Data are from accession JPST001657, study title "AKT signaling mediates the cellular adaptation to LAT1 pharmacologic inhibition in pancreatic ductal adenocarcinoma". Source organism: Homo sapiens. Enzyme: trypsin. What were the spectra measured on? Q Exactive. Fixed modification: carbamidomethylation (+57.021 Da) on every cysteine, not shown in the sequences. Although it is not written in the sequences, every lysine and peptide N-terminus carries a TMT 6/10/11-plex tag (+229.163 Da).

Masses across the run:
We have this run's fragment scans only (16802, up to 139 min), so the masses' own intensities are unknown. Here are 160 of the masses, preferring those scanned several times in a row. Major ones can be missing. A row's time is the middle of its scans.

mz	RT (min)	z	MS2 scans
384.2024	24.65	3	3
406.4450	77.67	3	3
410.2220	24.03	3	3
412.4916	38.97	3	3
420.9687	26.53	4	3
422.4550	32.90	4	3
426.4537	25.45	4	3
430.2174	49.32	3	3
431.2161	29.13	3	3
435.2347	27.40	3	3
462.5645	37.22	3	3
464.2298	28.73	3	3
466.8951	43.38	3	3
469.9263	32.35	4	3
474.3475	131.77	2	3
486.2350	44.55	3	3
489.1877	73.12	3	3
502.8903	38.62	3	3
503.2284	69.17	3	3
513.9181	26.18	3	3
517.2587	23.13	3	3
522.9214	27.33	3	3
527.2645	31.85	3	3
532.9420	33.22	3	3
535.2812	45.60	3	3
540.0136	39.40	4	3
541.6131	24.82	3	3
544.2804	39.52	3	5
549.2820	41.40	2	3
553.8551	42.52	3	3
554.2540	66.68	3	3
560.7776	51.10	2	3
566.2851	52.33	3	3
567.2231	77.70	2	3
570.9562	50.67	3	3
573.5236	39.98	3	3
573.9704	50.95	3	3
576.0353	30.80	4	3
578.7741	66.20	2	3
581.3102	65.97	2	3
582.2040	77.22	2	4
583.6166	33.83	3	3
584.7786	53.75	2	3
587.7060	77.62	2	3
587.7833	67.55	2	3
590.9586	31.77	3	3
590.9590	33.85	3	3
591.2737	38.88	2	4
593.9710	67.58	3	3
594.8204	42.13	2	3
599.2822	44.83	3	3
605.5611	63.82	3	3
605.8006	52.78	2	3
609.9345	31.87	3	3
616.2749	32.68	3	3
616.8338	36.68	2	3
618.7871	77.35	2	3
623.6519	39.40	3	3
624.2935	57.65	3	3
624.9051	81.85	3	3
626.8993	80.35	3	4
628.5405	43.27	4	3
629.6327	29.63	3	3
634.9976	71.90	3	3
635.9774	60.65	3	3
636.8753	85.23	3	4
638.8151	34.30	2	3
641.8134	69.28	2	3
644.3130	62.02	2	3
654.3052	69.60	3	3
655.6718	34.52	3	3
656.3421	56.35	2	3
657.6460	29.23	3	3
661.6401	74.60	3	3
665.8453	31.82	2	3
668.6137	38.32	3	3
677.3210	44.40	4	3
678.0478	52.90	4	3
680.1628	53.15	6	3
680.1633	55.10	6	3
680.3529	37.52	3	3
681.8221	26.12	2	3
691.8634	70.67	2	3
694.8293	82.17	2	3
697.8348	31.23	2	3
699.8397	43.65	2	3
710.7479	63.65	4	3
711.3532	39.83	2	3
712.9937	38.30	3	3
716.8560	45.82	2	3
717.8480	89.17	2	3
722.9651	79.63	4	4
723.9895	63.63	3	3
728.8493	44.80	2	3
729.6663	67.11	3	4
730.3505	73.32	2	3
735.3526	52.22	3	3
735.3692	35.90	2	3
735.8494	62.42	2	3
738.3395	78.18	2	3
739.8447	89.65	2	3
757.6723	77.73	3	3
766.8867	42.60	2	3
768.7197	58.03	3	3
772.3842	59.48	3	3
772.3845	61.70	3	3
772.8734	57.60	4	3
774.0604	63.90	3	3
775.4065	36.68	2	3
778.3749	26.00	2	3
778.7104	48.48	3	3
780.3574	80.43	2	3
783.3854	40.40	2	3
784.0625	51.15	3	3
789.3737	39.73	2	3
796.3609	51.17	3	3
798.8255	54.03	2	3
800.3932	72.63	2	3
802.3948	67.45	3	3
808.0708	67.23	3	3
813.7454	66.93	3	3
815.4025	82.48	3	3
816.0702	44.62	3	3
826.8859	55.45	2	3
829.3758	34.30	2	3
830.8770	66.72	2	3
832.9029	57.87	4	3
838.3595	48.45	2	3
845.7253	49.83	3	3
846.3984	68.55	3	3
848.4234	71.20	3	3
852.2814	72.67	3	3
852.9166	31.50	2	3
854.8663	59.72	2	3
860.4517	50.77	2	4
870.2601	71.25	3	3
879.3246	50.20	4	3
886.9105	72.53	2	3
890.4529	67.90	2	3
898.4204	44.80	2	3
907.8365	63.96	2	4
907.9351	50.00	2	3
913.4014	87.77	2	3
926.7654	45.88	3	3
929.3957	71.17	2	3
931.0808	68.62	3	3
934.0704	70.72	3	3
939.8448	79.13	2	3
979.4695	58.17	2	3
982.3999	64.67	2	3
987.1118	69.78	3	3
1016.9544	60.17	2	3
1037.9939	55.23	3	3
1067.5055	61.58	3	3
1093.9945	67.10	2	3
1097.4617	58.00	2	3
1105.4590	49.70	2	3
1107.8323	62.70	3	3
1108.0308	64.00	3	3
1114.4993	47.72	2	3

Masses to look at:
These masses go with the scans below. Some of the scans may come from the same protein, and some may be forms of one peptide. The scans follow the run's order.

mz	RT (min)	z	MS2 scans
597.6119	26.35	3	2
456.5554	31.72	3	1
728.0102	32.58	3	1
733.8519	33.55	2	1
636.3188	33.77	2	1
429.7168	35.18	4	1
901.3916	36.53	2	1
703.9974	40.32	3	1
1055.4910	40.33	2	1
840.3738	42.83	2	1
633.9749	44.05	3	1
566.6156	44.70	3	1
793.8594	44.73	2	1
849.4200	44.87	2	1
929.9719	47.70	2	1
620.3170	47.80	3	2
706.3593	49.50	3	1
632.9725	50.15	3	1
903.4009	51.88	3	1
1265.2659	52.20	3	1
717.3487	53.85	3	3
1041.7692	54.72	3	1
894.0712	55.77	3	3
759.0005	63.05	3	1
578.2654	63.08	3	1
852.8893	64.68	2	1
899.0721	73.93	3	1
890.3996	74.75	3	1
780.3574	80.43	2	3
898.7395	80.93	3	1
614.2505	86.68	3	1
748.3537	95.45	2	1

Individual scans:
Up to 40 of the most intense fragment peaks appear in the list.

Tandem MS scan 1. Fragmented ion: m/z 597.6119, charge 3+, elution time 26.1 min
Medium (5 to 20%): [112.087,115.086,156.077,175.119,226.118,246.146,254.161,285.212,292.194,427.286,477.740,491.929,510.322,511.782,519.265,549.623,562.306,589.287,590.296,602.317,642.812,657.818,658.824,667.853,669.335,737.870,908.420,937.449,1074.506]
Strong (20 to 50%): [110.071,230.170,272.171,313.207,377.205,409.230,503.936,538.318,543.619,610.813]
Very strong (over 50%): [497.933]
Identified fragments:
y1: 156.08
y3: 409.23
b1: 377.21
b3: 602.32
y12-H3PO4(2+): 658.82
b3-CH4SO: 538.32
b10-H3PO4(2+): 642.81
Imm-H: 110.07
Imm-R-NH3: 112.09
intact tag: 230.17
Proposed peptides:
#1 M(+15.99)PQPSSGRES(+79.97)PRH - 85%
From: Isoform 2 of NADH dehydrogenase [ubiquinone] flavoprotein 3, mitochondrial (NDUFV3, P56181-2) (or a close relative)

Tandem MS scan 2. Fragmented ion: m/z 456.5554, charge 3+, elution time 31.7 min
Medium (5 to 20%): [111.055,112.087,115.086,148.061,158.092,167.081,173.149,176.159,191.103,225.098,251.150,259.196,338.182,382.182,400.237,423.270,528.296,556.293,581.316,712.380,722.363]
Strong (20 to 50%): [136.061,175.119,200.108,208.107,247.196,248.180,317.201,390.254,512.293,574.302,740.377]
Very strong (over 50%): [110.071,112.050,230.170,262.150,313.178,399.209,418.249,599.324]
Identified fragments:
y1: 175.12
y2: 262.15
y3: 399.21
y3(2+): 200.11
y4: 512.29
y5: 599.32
b1: 317.20
b2: 418.25
y1-NH3: 158.09
y3-NH3: 382.18
y3-H2O(2+): 191.10
y5-H2O: 581.32
b2-H2O: 400.24
b4-H3PO4: 574.30
a2: 390.25
int. HS: 225.10
int. LH: 251.15
int. SLH: 338.18
Imm-H: 110.07
Imm-R-NH3: 112.09
intact tag: 230.17
Proposed peptides:
#1 STSS(+79.97)PSLHSR - 80%
#2 STS(+79.97)SPSLHSR - 15%
The fragments leave the site open.
From: Anaphase-promoting complex subunit 1 (ANAPC1, Q9H1A4)

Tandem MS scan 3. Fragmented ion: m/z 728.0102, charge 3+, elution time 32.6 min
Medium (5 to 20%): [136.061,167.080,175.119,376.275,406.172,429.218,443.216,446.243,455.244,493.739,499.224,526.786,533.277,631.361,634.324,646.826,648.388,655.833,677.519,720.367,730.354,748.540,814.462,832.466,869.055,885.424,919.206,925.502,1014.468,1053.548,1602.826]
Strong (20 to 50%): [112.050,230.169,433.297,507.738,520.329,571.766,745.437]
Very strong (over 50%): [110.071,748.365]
Identified fragments:
y1: 376.28
y2: 433.30
y3: 520.33
y4: 648.39
y5: 745.44
b2: 446.24
b3: 533.28
b4: 634.32
b5: 748.37
b6: 885.42
b6(2+): 443.22
b7: 1014.47
b7(2+): 507.74
b8(2+): 571.77
y4-NH3: 631.36
y6-H3PO4: 814.46
b5-H2O: 730.35
b7-NH3(2+): 499.22
a5: 720.37
Imm-H: 110.07
intact tag: 230.17
Proposed peptides:
#1 SESTNHEQQS(+79.97)PQSGK - 99%
From: Ubiquitin carboxyl-terminal hydrolase 8 (USP8, P40818)

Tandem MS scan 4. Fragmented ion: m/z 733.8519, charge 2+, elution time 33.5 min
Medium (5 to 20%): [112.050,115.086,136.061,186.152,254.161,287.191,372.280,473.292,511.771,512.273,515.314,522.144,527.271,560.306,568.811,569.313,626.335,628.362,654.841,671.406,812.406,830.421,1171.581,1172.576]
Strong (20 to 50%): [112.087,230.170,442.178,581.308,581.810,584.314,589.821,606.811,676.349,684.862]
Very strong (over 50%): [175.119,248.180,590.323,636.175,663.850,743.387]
Identified fragments:
y1: 175.12
b1: 287.19
b4: 628.36
b5: 743.39
y5-H3PO4: 626.34
b6-H3PO4: 812.41
a2: 372.28
p-H3PO4(2+): 684.86
Imm-R-NH3: 112.09
intact tag: 230.17
Proposed peptides:
#1 GLNNDS(+79.97)PERR - 99%
From: SLIT-ROBO Rho GTPase-activating protein 1 (SRGAP1, Q7Z6B7)

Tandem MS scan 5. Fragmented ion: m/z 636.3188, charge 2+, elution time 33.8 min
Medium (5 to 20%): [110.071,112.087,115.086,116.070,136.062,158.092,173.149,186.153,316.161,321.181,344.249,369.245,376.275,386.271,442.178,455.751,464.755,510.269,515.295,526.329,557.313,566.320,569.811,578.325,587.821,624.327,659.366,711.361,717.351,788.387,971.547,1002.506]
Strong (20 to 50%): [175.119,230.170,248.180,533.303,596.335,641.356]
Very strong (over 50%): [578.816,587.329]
Identified fragments:
y1: 175.12
y5: 533.30
b1: 386.27
y1-NH3: 158.09
y3-NH3: 316.16
y5-H2O: 515.30
y7-H3PO4: 717.35
y8-H3PO4: 788.39
b3-H3PO4: 526.33
b4-H3PO4: 641.36
b4-H3PO4(2+): 321.18
b7-H3PO4(2+): 464.76
p-H3PO4(2+): 587.33
Imm-R-NH3: 112.09
intact tag: 230.17
Proposed peptides:
#1 RAS(+79.97)DSLSAR - 98%
From: Phospholipid-transporting ATPase IG (ATP11C, Q8NB49)

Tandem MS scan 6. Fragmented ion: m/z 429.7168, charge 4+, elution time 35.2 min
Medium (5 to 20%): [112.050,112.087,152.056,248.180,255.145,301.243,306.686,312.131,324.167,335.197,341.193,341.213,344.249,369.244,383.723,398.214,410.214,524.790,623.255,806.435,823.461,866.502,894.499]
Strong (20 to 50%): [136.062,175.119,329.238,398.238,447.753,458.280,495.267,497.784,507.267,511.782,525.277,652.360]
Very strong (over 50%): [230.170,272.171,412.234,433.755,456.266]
Identified fragments:
y1: 175.12
y2: 272.17
y5: 623.26
y5(2+): 312.13
b3(2+): 306.69
b4(2+): 335.20
b5(2+): 383.72
b6: 823.46
b6(2+): 412.23
b7: 894.50
b7(2+): 447.75
b8(2+): 511.78
y2-NH3: 255.15
y3-H3PO4: 341.19
y5-H3PO4: 525.28
b4-NH3: 652.36
b6-NH3: 806.44
a7: 866.50
Imm-R-NH3: 112.09
intact tag: 230.17
Proposed peptides:
#1 RPEGPGAQAPSS(+79.97)PR - 95%
From: Alpha-taxilin (TXLNA, P40222)

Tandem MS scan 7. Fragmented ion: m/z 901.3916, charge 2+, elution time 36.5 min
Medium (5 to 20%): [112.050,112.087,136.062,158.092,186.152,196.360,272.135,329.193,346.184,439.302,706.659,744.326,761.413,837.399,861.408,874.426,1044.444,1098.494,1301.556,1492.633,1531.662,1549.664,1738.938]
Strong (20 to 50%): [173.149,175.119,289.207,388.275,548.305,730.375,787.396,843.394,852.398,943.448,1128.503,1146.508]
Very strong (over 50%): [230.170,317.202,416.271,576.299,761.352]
Identified fragments:
y1: 175.12
y4: 346.18
y9: 761.35
b1: 317.20
b2: 416.27
b3: 576.30
b5: 730.38
b6: 787.40
b7: 874.43
y1-NH3: 158.09
y3-NH3: 272.14
y9-NH3: 744.33
y14-H3PO4: 1128.50
b8-H3PO4: 943.45
a1: 289.21
a2: 388.28
a3: 548.31
p-H3PO4(2+): 852.40
Imm-R-NH3: 112.09
intact tag: 230.17
Proposed peptides:
#1 SVCPGGSS(+79.97)PGSSSGGGR - 98%
From: Ankyrin repeat domain-containing protein SOWAHC (SOWAHC, Q53LP3)

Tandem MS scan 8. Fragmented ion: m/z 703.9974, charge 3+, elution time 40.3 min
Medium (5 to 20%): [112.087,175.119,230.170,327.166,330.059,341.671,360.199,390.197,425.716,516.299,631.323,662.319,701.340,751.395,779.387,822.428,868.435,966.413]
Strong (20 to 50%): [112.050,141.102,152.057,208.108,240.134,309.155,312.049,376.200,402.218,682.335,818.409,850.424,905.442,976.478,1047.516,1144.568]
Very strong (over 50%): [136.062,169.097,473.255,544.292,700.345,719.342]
Identified fragments:
y1: 175.12
y4: 360.20
y7: 662.32
y8: 719.34
y9: 818.41
y10: 905.44
y11: 976.48
y12: 1047.52
y13: 1144.57
b2: 402.22
b3: 473.26
b4: 544.29
b5: 631.32
b8: 966.41
b6-H3PO4: 700.35
b8-H3PO4: 868.44
a4: 516.30
int. PA-CO: 141.10
int. PA: 169.10
int. APA: 240.13
int. PAAS: 327.17
Imm-R-NH3: 112.09
intact tag: 230.17
Proposed peptides:
#1 GDAASS(+79.97)PAPAASVGSSQGGAR - 99%
From: Chromosome transmission fidelity protein 18 homolog (CHTF18, Q8WVB6)

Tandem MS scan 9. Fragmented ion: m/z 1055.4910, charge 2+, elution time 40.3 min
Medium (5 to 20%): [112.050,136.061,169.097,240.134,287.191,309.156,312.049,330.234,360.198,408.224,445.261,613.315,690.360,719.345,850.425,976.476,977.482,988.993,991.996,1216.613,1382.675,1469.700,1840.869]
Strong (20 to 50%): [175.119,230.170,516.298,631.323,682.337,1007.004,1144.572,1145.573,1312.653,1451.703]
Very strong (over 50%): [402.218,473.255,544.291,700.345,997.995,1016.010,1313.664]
Same neutral mass as scan 8, at another charge and at about the same time. Recurring here: scan 8's b3, b4, b5, y1, y4, y8, y11 and y13.
Identified fragments:
y1: 175.12
y4: 360.20
y8: 719.35
y11: 976.48
y13: 1144.57
y15: 1312.65
b1: 287.19
b2: 402.22
b3: 473.26
b4: 544.29
b5: 631.32
b5-H2O: 613.32
b6-H3PO4: 700.35
a3: 445.26
a4: 516.30
int. PA: 169.10
int. APA: 240.13
int. PAPAA: 408.22
intact tag: 230.17
y13 isotope: 1145.57
y15 isotope: 1313.66
Proposed peptides:
#1 GDAASS(+79.97)PAPAASVGSSQGGAR - 99%
From: Chromosome transmission fidelity protein 18 homolog (CHTF18, Q8WVB6)

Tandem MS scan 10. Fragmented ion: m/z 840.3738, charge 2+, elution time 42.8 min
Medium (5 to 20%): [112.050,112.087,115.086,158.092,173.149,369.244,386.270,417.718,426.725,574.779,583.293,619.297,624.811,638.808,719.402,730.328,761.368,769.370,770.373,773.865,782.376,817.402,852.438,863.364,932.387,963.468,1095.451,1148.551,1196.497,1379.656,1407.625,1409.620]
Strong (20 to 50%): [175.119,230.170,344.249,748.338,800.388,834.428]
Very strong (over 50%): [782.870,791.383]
Identified fragments:
y1: 175.12
y5: 619.30
y6: 748.34
y7: 863.36
b1: 386.27
y1-NH3: 158.09
y6-H2O: 730.33
y8-H3PO4: 932.39
y9-H3PO4: 1095.45
y10-H3PO4: 1196.50
b4-H3PO4: 719.40
b5-H3PO4: 834.43
b5-H3PO4(2+): 417.72
b6-H3PO4: 963.47
b8-H3PO4: 1148.55
b8-H3PO4(2+): 574.78
b9-H3PO4(2+): 638.81
p-H3PO4(2+): 791.38
Imm-R-NH3: 112.09
intact tag: 230.17
Proposed peptides:
#1 RTYS(+79.97)DEANQMR - 98%
From: Rab11 family-interacting protein 5 (RAB11FIP5, Q9BXF6)

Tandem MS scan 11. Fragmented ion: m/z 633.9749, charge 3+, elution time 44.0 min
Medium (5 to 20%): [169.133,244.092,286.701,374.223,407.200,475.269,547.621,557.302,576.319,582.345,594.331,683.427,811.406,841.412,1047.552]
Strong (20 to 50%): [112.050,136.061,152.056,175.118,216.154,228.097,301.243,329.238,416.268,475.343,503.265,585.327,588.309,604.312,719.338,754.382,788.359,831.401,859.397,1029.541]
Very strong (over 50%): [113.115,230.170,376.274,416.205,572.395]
Identified fragments:
y1: 376.27
y2: 475.34
y3: 572.40
y3(2+): 286.70
b2: 374.22
b3: 503.27
b4: 604.31
b5: 719.34
y4-NH3: 683.43
b6-H3PO4: 788.36
b7-H3PO4: 859.40
a3: 475.27
a4: 576.32
intact tag: 230.17
Proposed peptides:
#1 GSETDS(+79.97)AQDQPVK - 99%
From: Glycylpeptide N-tetradecanoyltransferase 1 (NMT1, P30419)

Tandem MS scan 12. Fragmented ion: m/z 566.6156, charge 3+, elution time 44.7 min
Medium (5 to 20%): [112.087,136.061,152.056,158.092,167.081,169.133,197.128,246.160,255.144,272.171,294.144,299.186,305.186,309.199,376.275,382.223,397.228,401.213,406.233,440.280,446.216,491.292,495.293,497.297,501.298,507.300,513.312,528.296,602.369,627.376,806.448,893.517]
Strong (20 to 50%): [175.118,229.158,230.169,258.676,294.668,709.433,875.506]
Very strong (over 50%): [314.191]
Identified fragments:
y1: 175.12
y2: 272.17
y4: 513.31
y6: 709.43
b2(2+): 229.16
y1-NH3: 158.09
y2-NH3: 255.14
y8-H3PO4: 875.51
b2-NH3: 440.28
b4-H3PO4: 627.38
b4-H3PO4(2+): 314.19
b6-H3PO4(2+): 446.22
int. PV-CO: 169.13
int. PV: 197.13
Imm-R-NH3: 112.09
intact tag: 230.17
Proposed peptides:
#1 ARST(+79.97)PS(+79.97)PVLQPR - 90%
#2 ARS(+79.97)TPS(+79.97)PVLQPR - 10%
The fragments leave the site open.
From: Histone-lysine N-methyltransferase, H3 lysine-79 specific (DOT1L, Q8TEK3)

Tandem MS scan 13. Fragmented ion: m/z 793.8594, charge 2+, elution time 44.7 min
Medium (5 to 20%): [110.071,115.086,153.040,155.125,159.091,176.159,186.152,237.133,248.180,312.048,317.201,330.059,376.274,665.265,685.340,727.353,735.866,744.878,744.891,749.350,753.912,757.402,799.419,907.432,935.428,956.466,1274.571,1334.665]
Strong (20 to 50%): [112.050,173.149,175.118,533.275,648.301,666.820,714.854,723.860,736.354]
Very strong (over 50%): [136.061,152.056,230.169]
Identified fragments:
y1: 175.12
b1: 317.20
b3: 533.28
b4: 648.30
b5: 749.35
b6: 935.43
y8-H3PO4: 956.47
a6: 907.43
Imm-W: 159.09
intact tag: 230.17
Proposed peptides:
#1 STDDTWPRGS(+79.97)R - 99%
From: Rab11 family-interacting protein 5 (RAB11FIP5, Q9BXF6)

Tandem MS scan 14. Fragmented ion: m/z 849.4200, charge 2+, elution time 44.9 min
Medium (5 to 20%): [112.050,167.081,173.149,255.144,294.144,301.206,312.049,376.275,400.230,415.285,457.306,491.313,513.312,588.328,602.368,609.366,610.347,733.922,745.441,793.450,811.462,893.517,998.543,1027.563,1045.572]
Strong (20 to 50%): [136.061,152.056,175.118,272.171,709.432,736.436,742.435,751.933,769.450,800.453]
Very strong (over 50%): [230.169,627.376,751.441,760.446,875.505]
The same neutral mass as scan 12, in a different charge state and at about the same time. Shared peaks include scan 12's y1, y2, y4 and y6.
Identified fragments:
y1: 175.12
y2: 272.17
y3: 400.23
y4: 513.31
y6: 709.43
b1: 301.21
b2: 457.31
y2-NH3: 255.14
y8-H3PO4: 875.51
b4-H3PO4: 627.38
intact tag: 230.17
Proposed peptides:
#1 ARST(+79.97)PS(+79.97)PVLQPR - 90%
#2 ARS(+79.97)TPS(+79.97)PVLQPR - 5%
The fragments leave the site open.
From: Histone-lysine N-methyltransferase, H3 lysine-79 specific (DOT1L, Q8TEK3)

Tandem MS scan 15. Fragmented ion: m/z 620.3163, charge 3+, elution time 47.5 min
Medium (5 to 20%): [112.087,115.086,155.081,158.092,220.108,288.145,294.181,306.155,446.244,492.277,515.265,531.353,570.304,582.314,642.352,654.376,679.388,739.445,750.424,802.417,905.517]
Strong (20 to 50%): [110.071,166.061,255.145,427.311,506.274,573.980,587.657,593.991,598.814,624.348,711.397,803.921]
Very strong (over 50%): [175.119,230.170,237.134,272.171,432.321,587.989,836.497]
Identified fragments:
y1: 175.12
y2: 272.17
b8(2+): 506.27
b10(2+): 570.30
b11(2+): 598.81
y1-NH3: 158.09
y2-NH3: 255.15
y7-H3PO4: 679.39
y8-H3PO4: 750.42
b4-NH3: 654.38
b5-NH3: 711.40
p-H3PO4(3+): 587.66
Imm-R-NH3: 112.09
intact tag: 230.17
Proposed peptides:
#1 VRGEGPGEAGGPLT(+79.97)PR - 90%
From: ETS domain-containing transcription factor ERF (ERF, P50548)

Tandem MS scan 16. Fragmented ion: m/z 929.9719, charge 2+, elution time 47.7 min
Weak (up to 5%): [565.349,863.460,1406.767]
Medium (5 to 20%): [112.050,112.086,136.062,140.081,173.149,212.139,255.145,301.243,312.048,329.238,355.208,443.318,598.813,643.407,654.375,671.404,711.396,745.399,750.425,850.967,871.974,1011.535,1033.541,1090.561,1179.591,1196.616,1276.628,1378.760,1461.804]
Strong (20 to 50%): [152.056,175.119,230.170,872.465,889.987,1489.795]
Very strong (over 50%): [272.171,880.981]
Same neutral mass as scan 15, in a different charge state and at about the same time. The peaks in common include that scan's b11(2+), y1 and y2.
Identified fragments:
y1: 175.12
y2: 272.17
b1: 329.24
b4: 671.40
b8: 1011.54
b11: 1196.62
b11(2+): 598.81
b13: 1406.77
y2-NH3: 255.15
y3-H3PO4: 355.21
y5-H3PO4: 565.35
y8-H3PO4: 750.43
y11-H3PO4: 1033.54
y12-H3PO4: 1090.56
b4-NH3: 654.38
b5-NH3: 711.40
b11-NH3: 1179.59
b14-H3PO4: 1489.80
b14-H3PO4(2+): 745.40
a1: 301.24
a4: 643.41
a13: 1378.76
p-H3PO4(2+): 880.98
Imm-R-NH3: 112.09
intact tag: 230.17
Proposed peptides:
#1 VRGEGPGEAGGPLT(+79.97)PR - 99%
From: ETS domain-containing transcription factor ERF (ERF, P50548)

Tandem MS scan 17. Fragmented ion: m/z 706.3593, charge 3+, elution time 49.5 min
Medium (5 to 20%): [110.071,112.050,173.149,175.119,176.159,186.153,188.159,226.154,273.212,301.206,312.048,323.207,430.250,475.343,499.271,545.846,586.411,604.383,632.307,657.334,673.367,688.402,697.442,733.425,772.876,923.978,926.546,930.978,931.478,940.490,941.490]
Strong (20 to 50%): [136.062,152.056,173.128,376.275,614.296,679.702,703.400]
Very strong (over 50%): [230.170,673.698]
Identified fragments:
y1: 376.28
y2: 475.34
y3: 604.38
y4: 733.43
y5(2+): 545.85
y8(2+): 703.40
b1: 301.21
b2: 430.25
b3-H3PO4: 499.27
b4-H3PO4: 614.30
b10-H3PO4(2+): 772.88
a1: 273.21
p-H3PO4(3+): 673.70
int. GEEK: 673.37
intact tag: 230.17
Proposed peptides:
#1 AES(+79.97)DGEEKEEVK - 99%
From: Small subunit processome component 20 homolog (UTP20, O75691)

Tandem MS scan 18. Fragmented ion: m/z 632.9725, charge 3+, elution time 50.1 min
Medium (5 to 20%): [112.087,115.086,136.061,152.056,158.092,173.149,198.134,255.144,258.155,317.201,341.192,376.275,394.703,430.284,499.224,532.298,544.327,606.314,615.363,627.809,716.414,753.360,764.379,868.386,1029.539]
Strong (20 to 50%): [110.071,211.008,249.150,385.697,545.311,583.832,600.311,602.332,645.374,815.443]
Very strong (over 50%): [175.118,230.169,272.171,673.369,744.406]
Identified fragments:
y1: 175.12
y2: 272.17
b1: 317.20
b2: 430.28
b3: 545.31
b4: 602.33
b5: 673.37
b6: 744.41
b7: 815.44
b9: 1029.54
y1-NH3: 158.09
y2-NH3: 255.14
y3-H3PO4: 341.19
y4-H3PO4(2+): 249.15
y7-H3PO4(2+): 385.70
y13-H3PO4(2+): 627.81
b14-H3PO4(2+): 764.38
a5: 645.37
a6: 716.41
p-H3PO4(3+): 600.31
Imm-R-NH3: 112.09
intact tag: 230.17
Proposed peptides:
#1 SLDGAAAVDSADRS(+79.97)PR - 99%
From: Protein 4.1 (EPB41, P11171)

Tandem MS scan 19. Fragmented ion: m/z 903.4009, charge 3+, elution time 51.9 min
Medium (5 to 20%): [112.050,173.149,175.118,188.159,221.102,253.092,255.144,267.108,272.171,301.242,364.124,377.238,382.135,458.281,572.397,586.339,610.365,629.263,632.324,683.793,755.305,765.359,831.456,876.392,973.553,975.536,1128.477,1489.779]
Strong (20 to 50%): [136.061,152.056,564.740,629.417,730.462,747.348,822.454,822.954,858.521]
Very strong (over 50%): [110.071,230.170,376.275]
Identified fragments:
y1: 376.28
y3: 572.40
y4: 629.42
y5: 730.46
y7: 858.52
b1: 377.24
b4-H3PO4: 632.32
b5-H3PO4: 747.35
b6-H3PO4: 876.39
b8-H3PO4: 1128.48
b8-H3PO4(2+): 564.74
b9-H3PO4(2+): 629.26
b11-H3PO4(2+): 755.31
int. HD: 253.09
int. EH: 267.11
int. DEH-H2O: 364.12
int. DEH: 382.14
Imm-H: 110.07
intact tag: 230.17
Proposed peptides:
#1 FAS(+79.97)DDEHDEHDENGATGPVK - 99%
From: Lupus La protein (SSB, P05455)

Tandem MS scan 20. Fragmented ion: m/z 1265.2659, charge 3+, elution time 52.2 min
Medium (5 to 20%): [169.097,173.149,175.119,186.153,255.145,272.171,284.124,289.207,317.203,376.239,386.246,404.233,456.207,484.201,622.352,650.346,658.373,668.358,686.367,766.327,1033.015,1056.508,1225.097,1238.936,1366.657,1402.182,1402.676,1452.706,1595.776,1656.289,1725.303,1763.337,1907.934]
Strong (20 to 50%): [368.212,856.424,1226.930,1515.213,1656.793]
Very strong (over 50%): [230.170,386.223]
Identified fragments:
y1: 175.12
y2: 272.17
y9: 856.42
y11: 1056.51
y15: 1452.71
b1: 317.20
b2: 484.20
b5: 766.33
y2-NH3: 255.15
b2-H3PO4: 386.22
b5-H3PO4: 668.36
a1: 289.21
a2: 456.21
int. AP: 169.10
int. GPE: 284.12
intact tag: 230.17
Proposed peptides:
#1 SS(+79.97)PGQPEAGPEGAQERPSQAAPAVEAEGPGSSQAPR - 55%
From: Alpha-taxilin (TXLNA, P40222), if the peptide is right

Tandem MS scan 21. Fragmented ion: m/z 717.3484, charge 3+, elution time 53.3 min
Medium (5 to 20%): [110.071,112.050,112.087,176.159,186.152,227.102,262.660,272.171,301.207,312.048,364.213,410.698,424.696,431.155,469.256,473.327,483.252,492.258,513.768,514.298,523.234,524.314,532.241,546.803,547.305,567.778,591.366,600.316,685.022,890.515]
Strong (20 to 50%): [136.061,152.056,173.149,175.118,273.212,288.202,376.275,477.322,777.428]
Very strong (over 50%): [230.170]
Identified fragments:
y1: 376.28
y2: 477.32
y3: 591.37
y5: 777.43
y6: 890.52
b5-H3PO4(2+): 424.70
b7-H3PO4(2+): 532.24
Imm-R-NH3: 112.09
intact tag: 230.17
Proposed peptides:
#1 S(+79.97)RS(+79.97)PESQVIGENTK - 85%
#2 SRS(+79.97)PES(+79.97)QVIGENTK - 10%
The fragments leave the site open.
From: Isoform 2 of Zinc finger Ran-binding domain-containing protein 2 (ZRANB2, O95218-2)

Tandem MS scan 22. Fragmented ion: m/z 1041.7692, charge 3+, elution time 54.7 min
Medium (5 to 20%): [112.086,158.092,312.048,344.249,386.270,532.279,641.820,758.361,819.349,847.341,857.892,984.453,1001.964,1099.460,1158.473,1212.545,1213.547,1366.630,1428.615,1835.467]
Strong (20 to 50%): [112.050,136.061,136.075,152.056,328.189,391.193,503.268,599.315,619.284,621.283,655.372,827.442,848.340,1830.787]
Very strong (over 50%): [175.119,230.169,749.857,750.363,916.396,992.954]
Identified fragments: no ion series assigned
Proposed peptides: no reliable match

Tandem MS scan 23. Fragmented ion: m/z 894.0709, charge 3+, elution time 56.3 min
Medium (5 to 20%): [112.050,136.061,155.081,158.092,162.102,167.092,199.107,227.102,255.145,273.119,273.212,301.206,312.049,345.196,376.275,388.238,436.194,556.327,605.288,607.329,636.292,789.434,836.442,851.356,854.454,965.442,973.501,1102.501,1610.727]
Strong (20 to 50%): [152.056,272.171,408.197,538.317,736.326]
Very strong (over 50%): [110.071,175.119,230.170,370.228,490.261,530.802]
Identified fragments: no ion series assigned
Proposed peptides: not identified

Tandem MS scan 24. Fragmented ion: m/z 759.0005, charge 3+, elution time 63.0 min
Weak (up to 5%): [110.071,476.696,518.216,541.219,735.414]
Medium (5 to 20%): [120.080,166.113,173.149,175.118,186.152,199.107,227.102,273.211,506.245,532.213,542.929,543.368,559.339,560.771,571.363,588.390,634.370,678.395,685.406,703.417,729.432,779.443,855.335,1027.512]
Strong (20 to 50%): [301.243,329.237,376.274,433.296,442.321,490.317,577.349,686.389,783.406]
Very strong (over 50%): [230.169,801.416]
Identified fragments:
y1: 376.27
y2: 490.32
y4: 634.37
b1: 329.24
b2: 442.32
a1: 301.24
intact tag: 230.17
Proposed peptides:
#1 VLPDY(+79.97)SGWSCS(+79.97)SGNK - 20%
#2 VLPDY(+79.97)S(+79.97)GWSCSSGNK - 15%
#3 VLPDYS(+79.97)GWSCS(+79.97)SGNK - 15%
#4 VLPDY(+79.97)SGWS(+79.97)CSSGNK - 15%
The fragments leave the site open.
From: Chemokine-like protein TAFA-4 (TAFA4, Q96LR4), if the peptide is right

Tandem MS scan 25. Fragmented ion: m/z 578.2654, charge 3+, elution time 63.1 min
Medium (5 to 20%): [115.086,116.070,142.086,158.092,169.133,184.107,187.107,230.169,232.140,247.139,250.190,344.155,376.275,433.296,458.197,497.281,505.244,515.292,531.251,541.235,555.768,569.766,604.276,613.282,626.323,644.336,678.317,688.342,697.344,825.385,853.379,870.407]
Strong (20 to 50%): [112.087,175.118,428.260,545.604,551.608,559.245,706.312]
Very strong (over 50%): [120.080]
Identified fragments: no ion series assigned
Proposed peptides: no peptide assigned

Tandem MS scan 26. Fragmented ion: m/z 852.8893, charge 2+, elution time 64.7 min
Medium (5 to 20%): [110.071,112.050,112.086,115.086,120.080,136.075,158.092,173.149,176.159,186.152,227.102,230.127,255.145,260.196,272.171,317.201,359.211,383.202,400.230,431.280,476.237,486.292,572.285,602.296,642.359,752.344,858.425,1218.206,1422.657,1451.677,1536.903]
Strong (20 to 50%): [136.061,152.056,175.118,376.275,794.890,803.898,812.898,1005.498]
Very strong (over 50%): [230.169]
Identified fragments:
y1: 175.12
y2: 272.17
y3: 400.23
y5: 642.36
y7: 858.43
y8: 1005.50
b1: 317.20
y1-NH3: 158.09
y2-NH3: 255.15
y3-NH3: 383.20
b4-H3PO4: 602.30
p-H3PO4(2+): 803.90
Imm-R-NH3: 112.09
Imm-F: 120.08
intact tag: 230.17
Proposed peptides:
#1 SST(+79.97)DFSELEQPR - 55%
#2 SS(+79.97)TDFSELEQPR - 45%
The fragments leave the site open.
From: Leucine zipper protein 1 (LUZP1, Q86V48)

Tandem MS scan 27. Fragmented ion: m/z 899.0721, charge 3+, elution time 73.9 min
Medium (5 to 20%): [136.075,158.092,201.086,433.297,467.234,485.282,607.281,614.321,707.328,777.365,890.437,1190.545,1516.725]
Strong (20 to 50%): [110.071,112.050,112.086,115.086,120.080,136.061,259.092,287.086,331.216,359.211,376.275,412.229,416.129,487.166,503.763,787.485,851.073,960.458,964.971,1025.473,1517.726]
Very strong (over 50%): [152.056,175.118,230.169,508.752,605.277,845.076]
Identified fragments:
y1: 175.12
b1: 359.21
b3: 605.28
b5: 777.37
b6(2+): 467.23
y1-NH3: 158.09
y4-CH4SO: 485.28
y5-CH4SO: 614.32
y7-CH4SO: 890.44
y13-CH4SO: 1516.73
b7-H3PO4(2+): 508.75
a1: 331.22
Imm-R-NH3: 112.09
Imm-F: 120.08
intact tag: 230.17
y13-CH4SO isotope: 1517.73
Proposed peptides:
#1 EMDTART(+79.97)PLSEAEFEEIM(+15.99)NR picked at isotope +1 - 55%
#2 EMDTART(+79.97)PLSEAEFEEIM(+15.99)N(+0.98)R - 25%
A deamidated peptide is hard to tell from a heavier isotope of the unmodified one.
From: Cleavage and polyadenylation specificity factor subunit 6 (CPSF6, Q16630), if the peptide is right

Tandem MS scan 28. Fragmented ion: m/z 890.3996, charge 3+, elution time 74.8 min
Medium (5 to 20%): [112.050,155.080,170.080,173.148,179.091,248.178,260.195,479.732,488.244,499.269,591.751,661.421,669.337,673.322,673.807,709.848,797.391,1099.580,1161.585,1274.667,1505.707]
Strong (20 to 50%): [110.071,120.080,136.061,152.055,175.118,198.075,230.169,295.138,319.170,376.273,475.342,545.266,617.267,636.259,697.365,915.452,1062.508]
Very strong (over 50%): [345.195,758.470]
Identified fragments:
y1: 175.12
y3: 319.17
y5: 545.27
y6: 673.32
y8: 915.45
y9: 1062.51
y10: 1161.59
y11: 1274.67
b1: 345.20
b3: 499.27
b9-H3PO4(2+): 591.75
Imm-H: 110.07
Imm-F: 120.08
intact tag: 230.17
Proposed peptides:
#1 DPGM(+15.99)S(+79.97)QSHN(+0.98)DLVFLEQPEGSR - 40%
#2 DPGM(+15.99)S(+79.97)QSHNDLVFLEQPEGSR picked at isotope +1 - 25%
#3 DPGM(+15.99)SQS(+79.97)HNDLVFLEQPEGSR picked at isotope +1 - 15%
#4 DPGM(+15.99)S(+79.97)Q(+0.98)SHNDLVFLEQPEGSR - 10%
From: C2 domain-containing protein 2 (C2CD2, Q9Y426)

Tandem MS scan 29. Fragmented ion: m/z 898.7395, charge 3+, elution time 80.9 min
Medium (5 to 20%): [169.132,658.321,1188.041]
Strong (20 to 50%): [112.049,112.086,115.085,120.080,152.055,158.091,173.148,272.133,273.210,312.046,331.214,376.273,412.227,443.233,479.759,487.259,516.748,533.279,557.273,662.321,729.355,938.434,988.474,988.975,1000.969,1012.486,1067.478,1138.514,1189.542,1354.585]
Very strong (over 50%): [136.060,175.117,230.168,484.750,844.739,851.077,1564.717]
Identified fragments:
y1: 175.12
y4: 533.28
y5: 662.32
y7: 938.43
y8: 1067.48
y9: 1138.51
y11: 1354.59
y13: 1564.72
y1-NH3: 158.09
y2-NH3: 272.13
y17-H3PO4(2+): 988.47
b3-CH4SO: 557.27
b4-CH4SO: 658.32
b5-CH4SO: 729.36
b7-H3PO4(2+): 516.75
a1: 331.21
Imm-R-NH3: 112.09
Imm-F: 120.08
intact tag: 230.17
y17-H3PO4(2+) isotope: 988.98
Proposed peptides:
#1 EM(+15.99)DTART(+79.97)PLSEAEFEEIMNR - 55%
#2 EM(+15.99)DT(+79.97)ARTPLSEAEFEEIMNR - 30%
The fragments leave the site open.
From: Cleavage and polyadenylation specificity factor subunit 6 (CPSF6, Q16630)

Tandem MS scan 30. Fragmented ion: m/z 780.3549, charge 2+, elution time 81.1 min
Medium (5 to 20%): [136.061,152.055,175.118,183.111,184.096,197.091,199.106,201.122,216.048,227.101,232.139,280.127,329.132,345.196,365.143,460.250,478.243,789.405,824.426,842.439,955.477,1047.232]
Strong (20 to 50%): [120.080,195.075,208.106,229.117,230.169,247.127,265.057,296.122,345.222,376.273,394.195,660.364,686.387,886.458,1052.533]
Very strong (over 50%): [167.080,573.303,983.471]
Identified fragments:
y1: 175.12
y2: 232.14
y4: 460.25
y6: 660.36
b1: 345.20
b3: 573.30
intact tag: 230.17
Proposed peptides:
#1 DDLCS(+79.97)SIIDGR - 95%
From: Structure-specific endonuclease subunit MUS81 (MUS81, Q96NY9)

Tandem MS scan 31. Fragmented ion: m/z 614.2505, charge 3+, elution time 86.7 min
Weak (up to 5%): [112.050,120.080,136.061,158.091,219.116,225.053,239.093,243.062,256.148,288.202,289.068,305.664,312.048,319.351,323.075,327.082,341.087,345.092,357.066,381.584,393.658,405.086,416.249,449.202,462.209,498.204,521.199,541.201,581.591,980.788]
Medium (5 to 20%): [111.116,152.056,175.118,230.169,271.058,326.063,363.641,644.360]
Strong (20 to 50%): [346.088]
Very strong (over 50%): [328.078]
Identified fragments: no ion series assigned
Proposed peptides: unidentified

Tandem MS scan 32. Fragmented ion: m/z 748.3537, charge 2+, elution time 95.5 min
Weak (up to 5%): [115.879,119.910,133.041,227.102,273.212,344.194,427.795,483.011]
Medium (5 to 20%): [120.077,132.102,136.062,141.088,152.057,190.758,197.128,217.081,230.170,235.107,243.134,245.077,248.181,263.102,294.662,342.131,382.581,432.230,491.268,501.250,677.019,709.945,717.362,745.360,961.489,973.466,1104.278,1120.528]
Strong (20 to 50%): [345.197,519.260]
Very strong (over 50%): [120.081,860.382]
Identified fragments:
y1: 132.10
b1: 345.20
b2: 432.23
b3: 519.26
b5: 745.36
b6: 860.38
b7: 973.47
b8: 1120.53
y2-H2O: 243.13
b3-H2O: 501.25
a3: 491.27
a5: 717.36
int. ED-CO: 217.08
int. PE: 227.10
int. FD-CO: 235.11
int. ED: 245.08
int. FD: 263.10
int. PED: 342.13
Imm-F: 120.08
intact tag: 230.17
Proposed peptides:
#1 N(+0.98)SSPEDLFDEI - 99%
From: DNA repair protein XRCC4 (XRCC4, Q13426)

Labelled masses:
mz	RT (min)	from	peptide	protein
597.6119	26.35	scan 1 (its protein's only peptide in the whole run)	M(+15.99)PQPSSGRES(+79.97)PRH	NDUFV3 (or a close relative) (rests on one peptide)
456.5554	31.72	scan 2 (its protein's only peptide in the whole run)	STSS(+79.97)PSLHSR (site uncertain)	ANAPC1 (rests on one peptide)
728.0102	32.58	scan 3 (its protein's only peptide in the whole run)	SESTNHEQQS(+79.97)PQSGK	USP8 (rests on one peptide)
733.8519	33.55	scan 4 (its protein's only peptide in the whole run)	GLNNDS(+79.97)PERR	SRGAP1 (rests on one peptide)
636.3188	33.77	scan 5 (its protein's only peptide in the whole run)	RAS(+79.97)DSLSAR	ATP11C (rests on one peptide)
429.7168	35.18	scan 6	RPEGPGAQAPSS(+79.97)PR	TXLNA
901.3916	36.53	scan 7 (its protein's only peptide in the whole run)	SVCPGGSS(+79.97)PGSSSGGGR	SOWAHC (rests on one peptide)
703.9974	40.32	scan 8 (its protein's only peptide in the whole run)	GDAASS(+79.97)PAPAASVGSSQGGAR	CHTF18 (rests on one peptide)
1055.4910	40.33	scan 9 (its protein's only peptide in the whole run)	GDAASS(+79.97)PAPAASVGSSQGGAR	CHTF18 (rests on one peptide)
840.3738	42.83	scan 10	RTYS(+79.97)DEANQMR	RAB11FIP5
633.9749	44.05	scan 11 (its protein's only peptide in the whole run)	GSETDS(+79.97)AQDQPVK	NMT1 (rests on one peptide)
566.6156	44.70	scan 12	ARST(+79.97)PS(+79.97)PVLQPR (site uncertain)	DOT1L
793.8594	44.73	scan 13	STDDTWPRGS(+79.97)R	RAB11FIP5
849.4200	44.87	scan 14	ARST(+79.97)PS(+79.97)PVLQPR (site uncertain)	DOT1L
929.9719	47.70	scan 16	VRGEGPGEAGGPLT(+79.97)PR	ERF
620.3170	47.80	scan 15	VRGEGPGEAGGPLT(+79.97)PR	ERF
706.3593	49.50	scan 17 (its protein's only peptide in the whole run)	AES(+79.97)DGEEKEEVK	UTP20 (rests on one peptide)
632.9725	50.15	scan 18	SLDGAAAVDSADRS(+79.97)PR	EPB41
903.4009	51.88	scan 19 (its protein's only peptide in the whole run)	FAS(+79.97)DDEHDEHDENGATGPVK	SSB (rests on one peptide)
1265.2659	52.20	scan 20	SS(+79.97)PGQPEAGPEGAQERPSQAAPAVEAEGPGSSQAPR (uncertain)	TXLNA, if the peptide is right
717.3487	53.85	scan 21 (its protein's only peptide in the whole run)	S(+79.97)RS(+79.97)PESQVIGENTK (site uncertain)	ZRANB2 (rests on one peptide)
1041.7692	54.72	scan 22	unassigned	-
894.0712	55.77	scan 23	unassigned	-
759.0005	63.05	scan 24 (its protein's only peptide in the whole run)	VLPDY(+79.97)SGWSCS(+79.97)SGNK (only a guess)	TAFA4, if the peptide is right (rests on one peptide)
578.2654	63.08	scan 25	unassigned	-
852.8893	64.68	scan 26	SST(+79.97)DFSELEQPR (site uncertain)	LUZP1
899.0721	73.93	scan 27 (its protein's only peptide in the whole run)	EMDTART(+79.97)PLSEAEFEEIM(+15.99)NR picked at isotope +1 (uncertain)	CPSF6, if the peptide is right (rests on one peptide)
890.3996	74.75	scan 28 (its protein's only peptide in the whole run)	DPGM(+15.99)S(+79.97)QSHN(+0.98)DLVFLEQPEGSR (modification uncertain)	C2CD2 (rests on one peptide)
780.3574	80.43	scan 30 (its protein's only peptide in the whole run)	DDLCS(+79.97)SIIDGR	MUS81 (rests on one peptide)
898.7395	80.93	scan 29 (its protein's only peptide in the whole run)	EM(+15.99)DTART(+79.97)PLSEAEFEEIMNR (site uncertain)	CPSF6 (rests on one peptide)
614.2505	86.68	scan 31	unassigned	-
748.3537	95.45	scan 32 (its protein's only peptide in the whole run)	N(+0.98)SSPEDLFDEI	XRCC4 (rests on one peptide)

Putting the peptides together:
- Scans 10 and 13: 2 peptides of Rab11 family-interacting protein 5 (RAB11FIP5, Q9BXF6). These scans cover residues 304-314 and 382-392 of its 653 residues.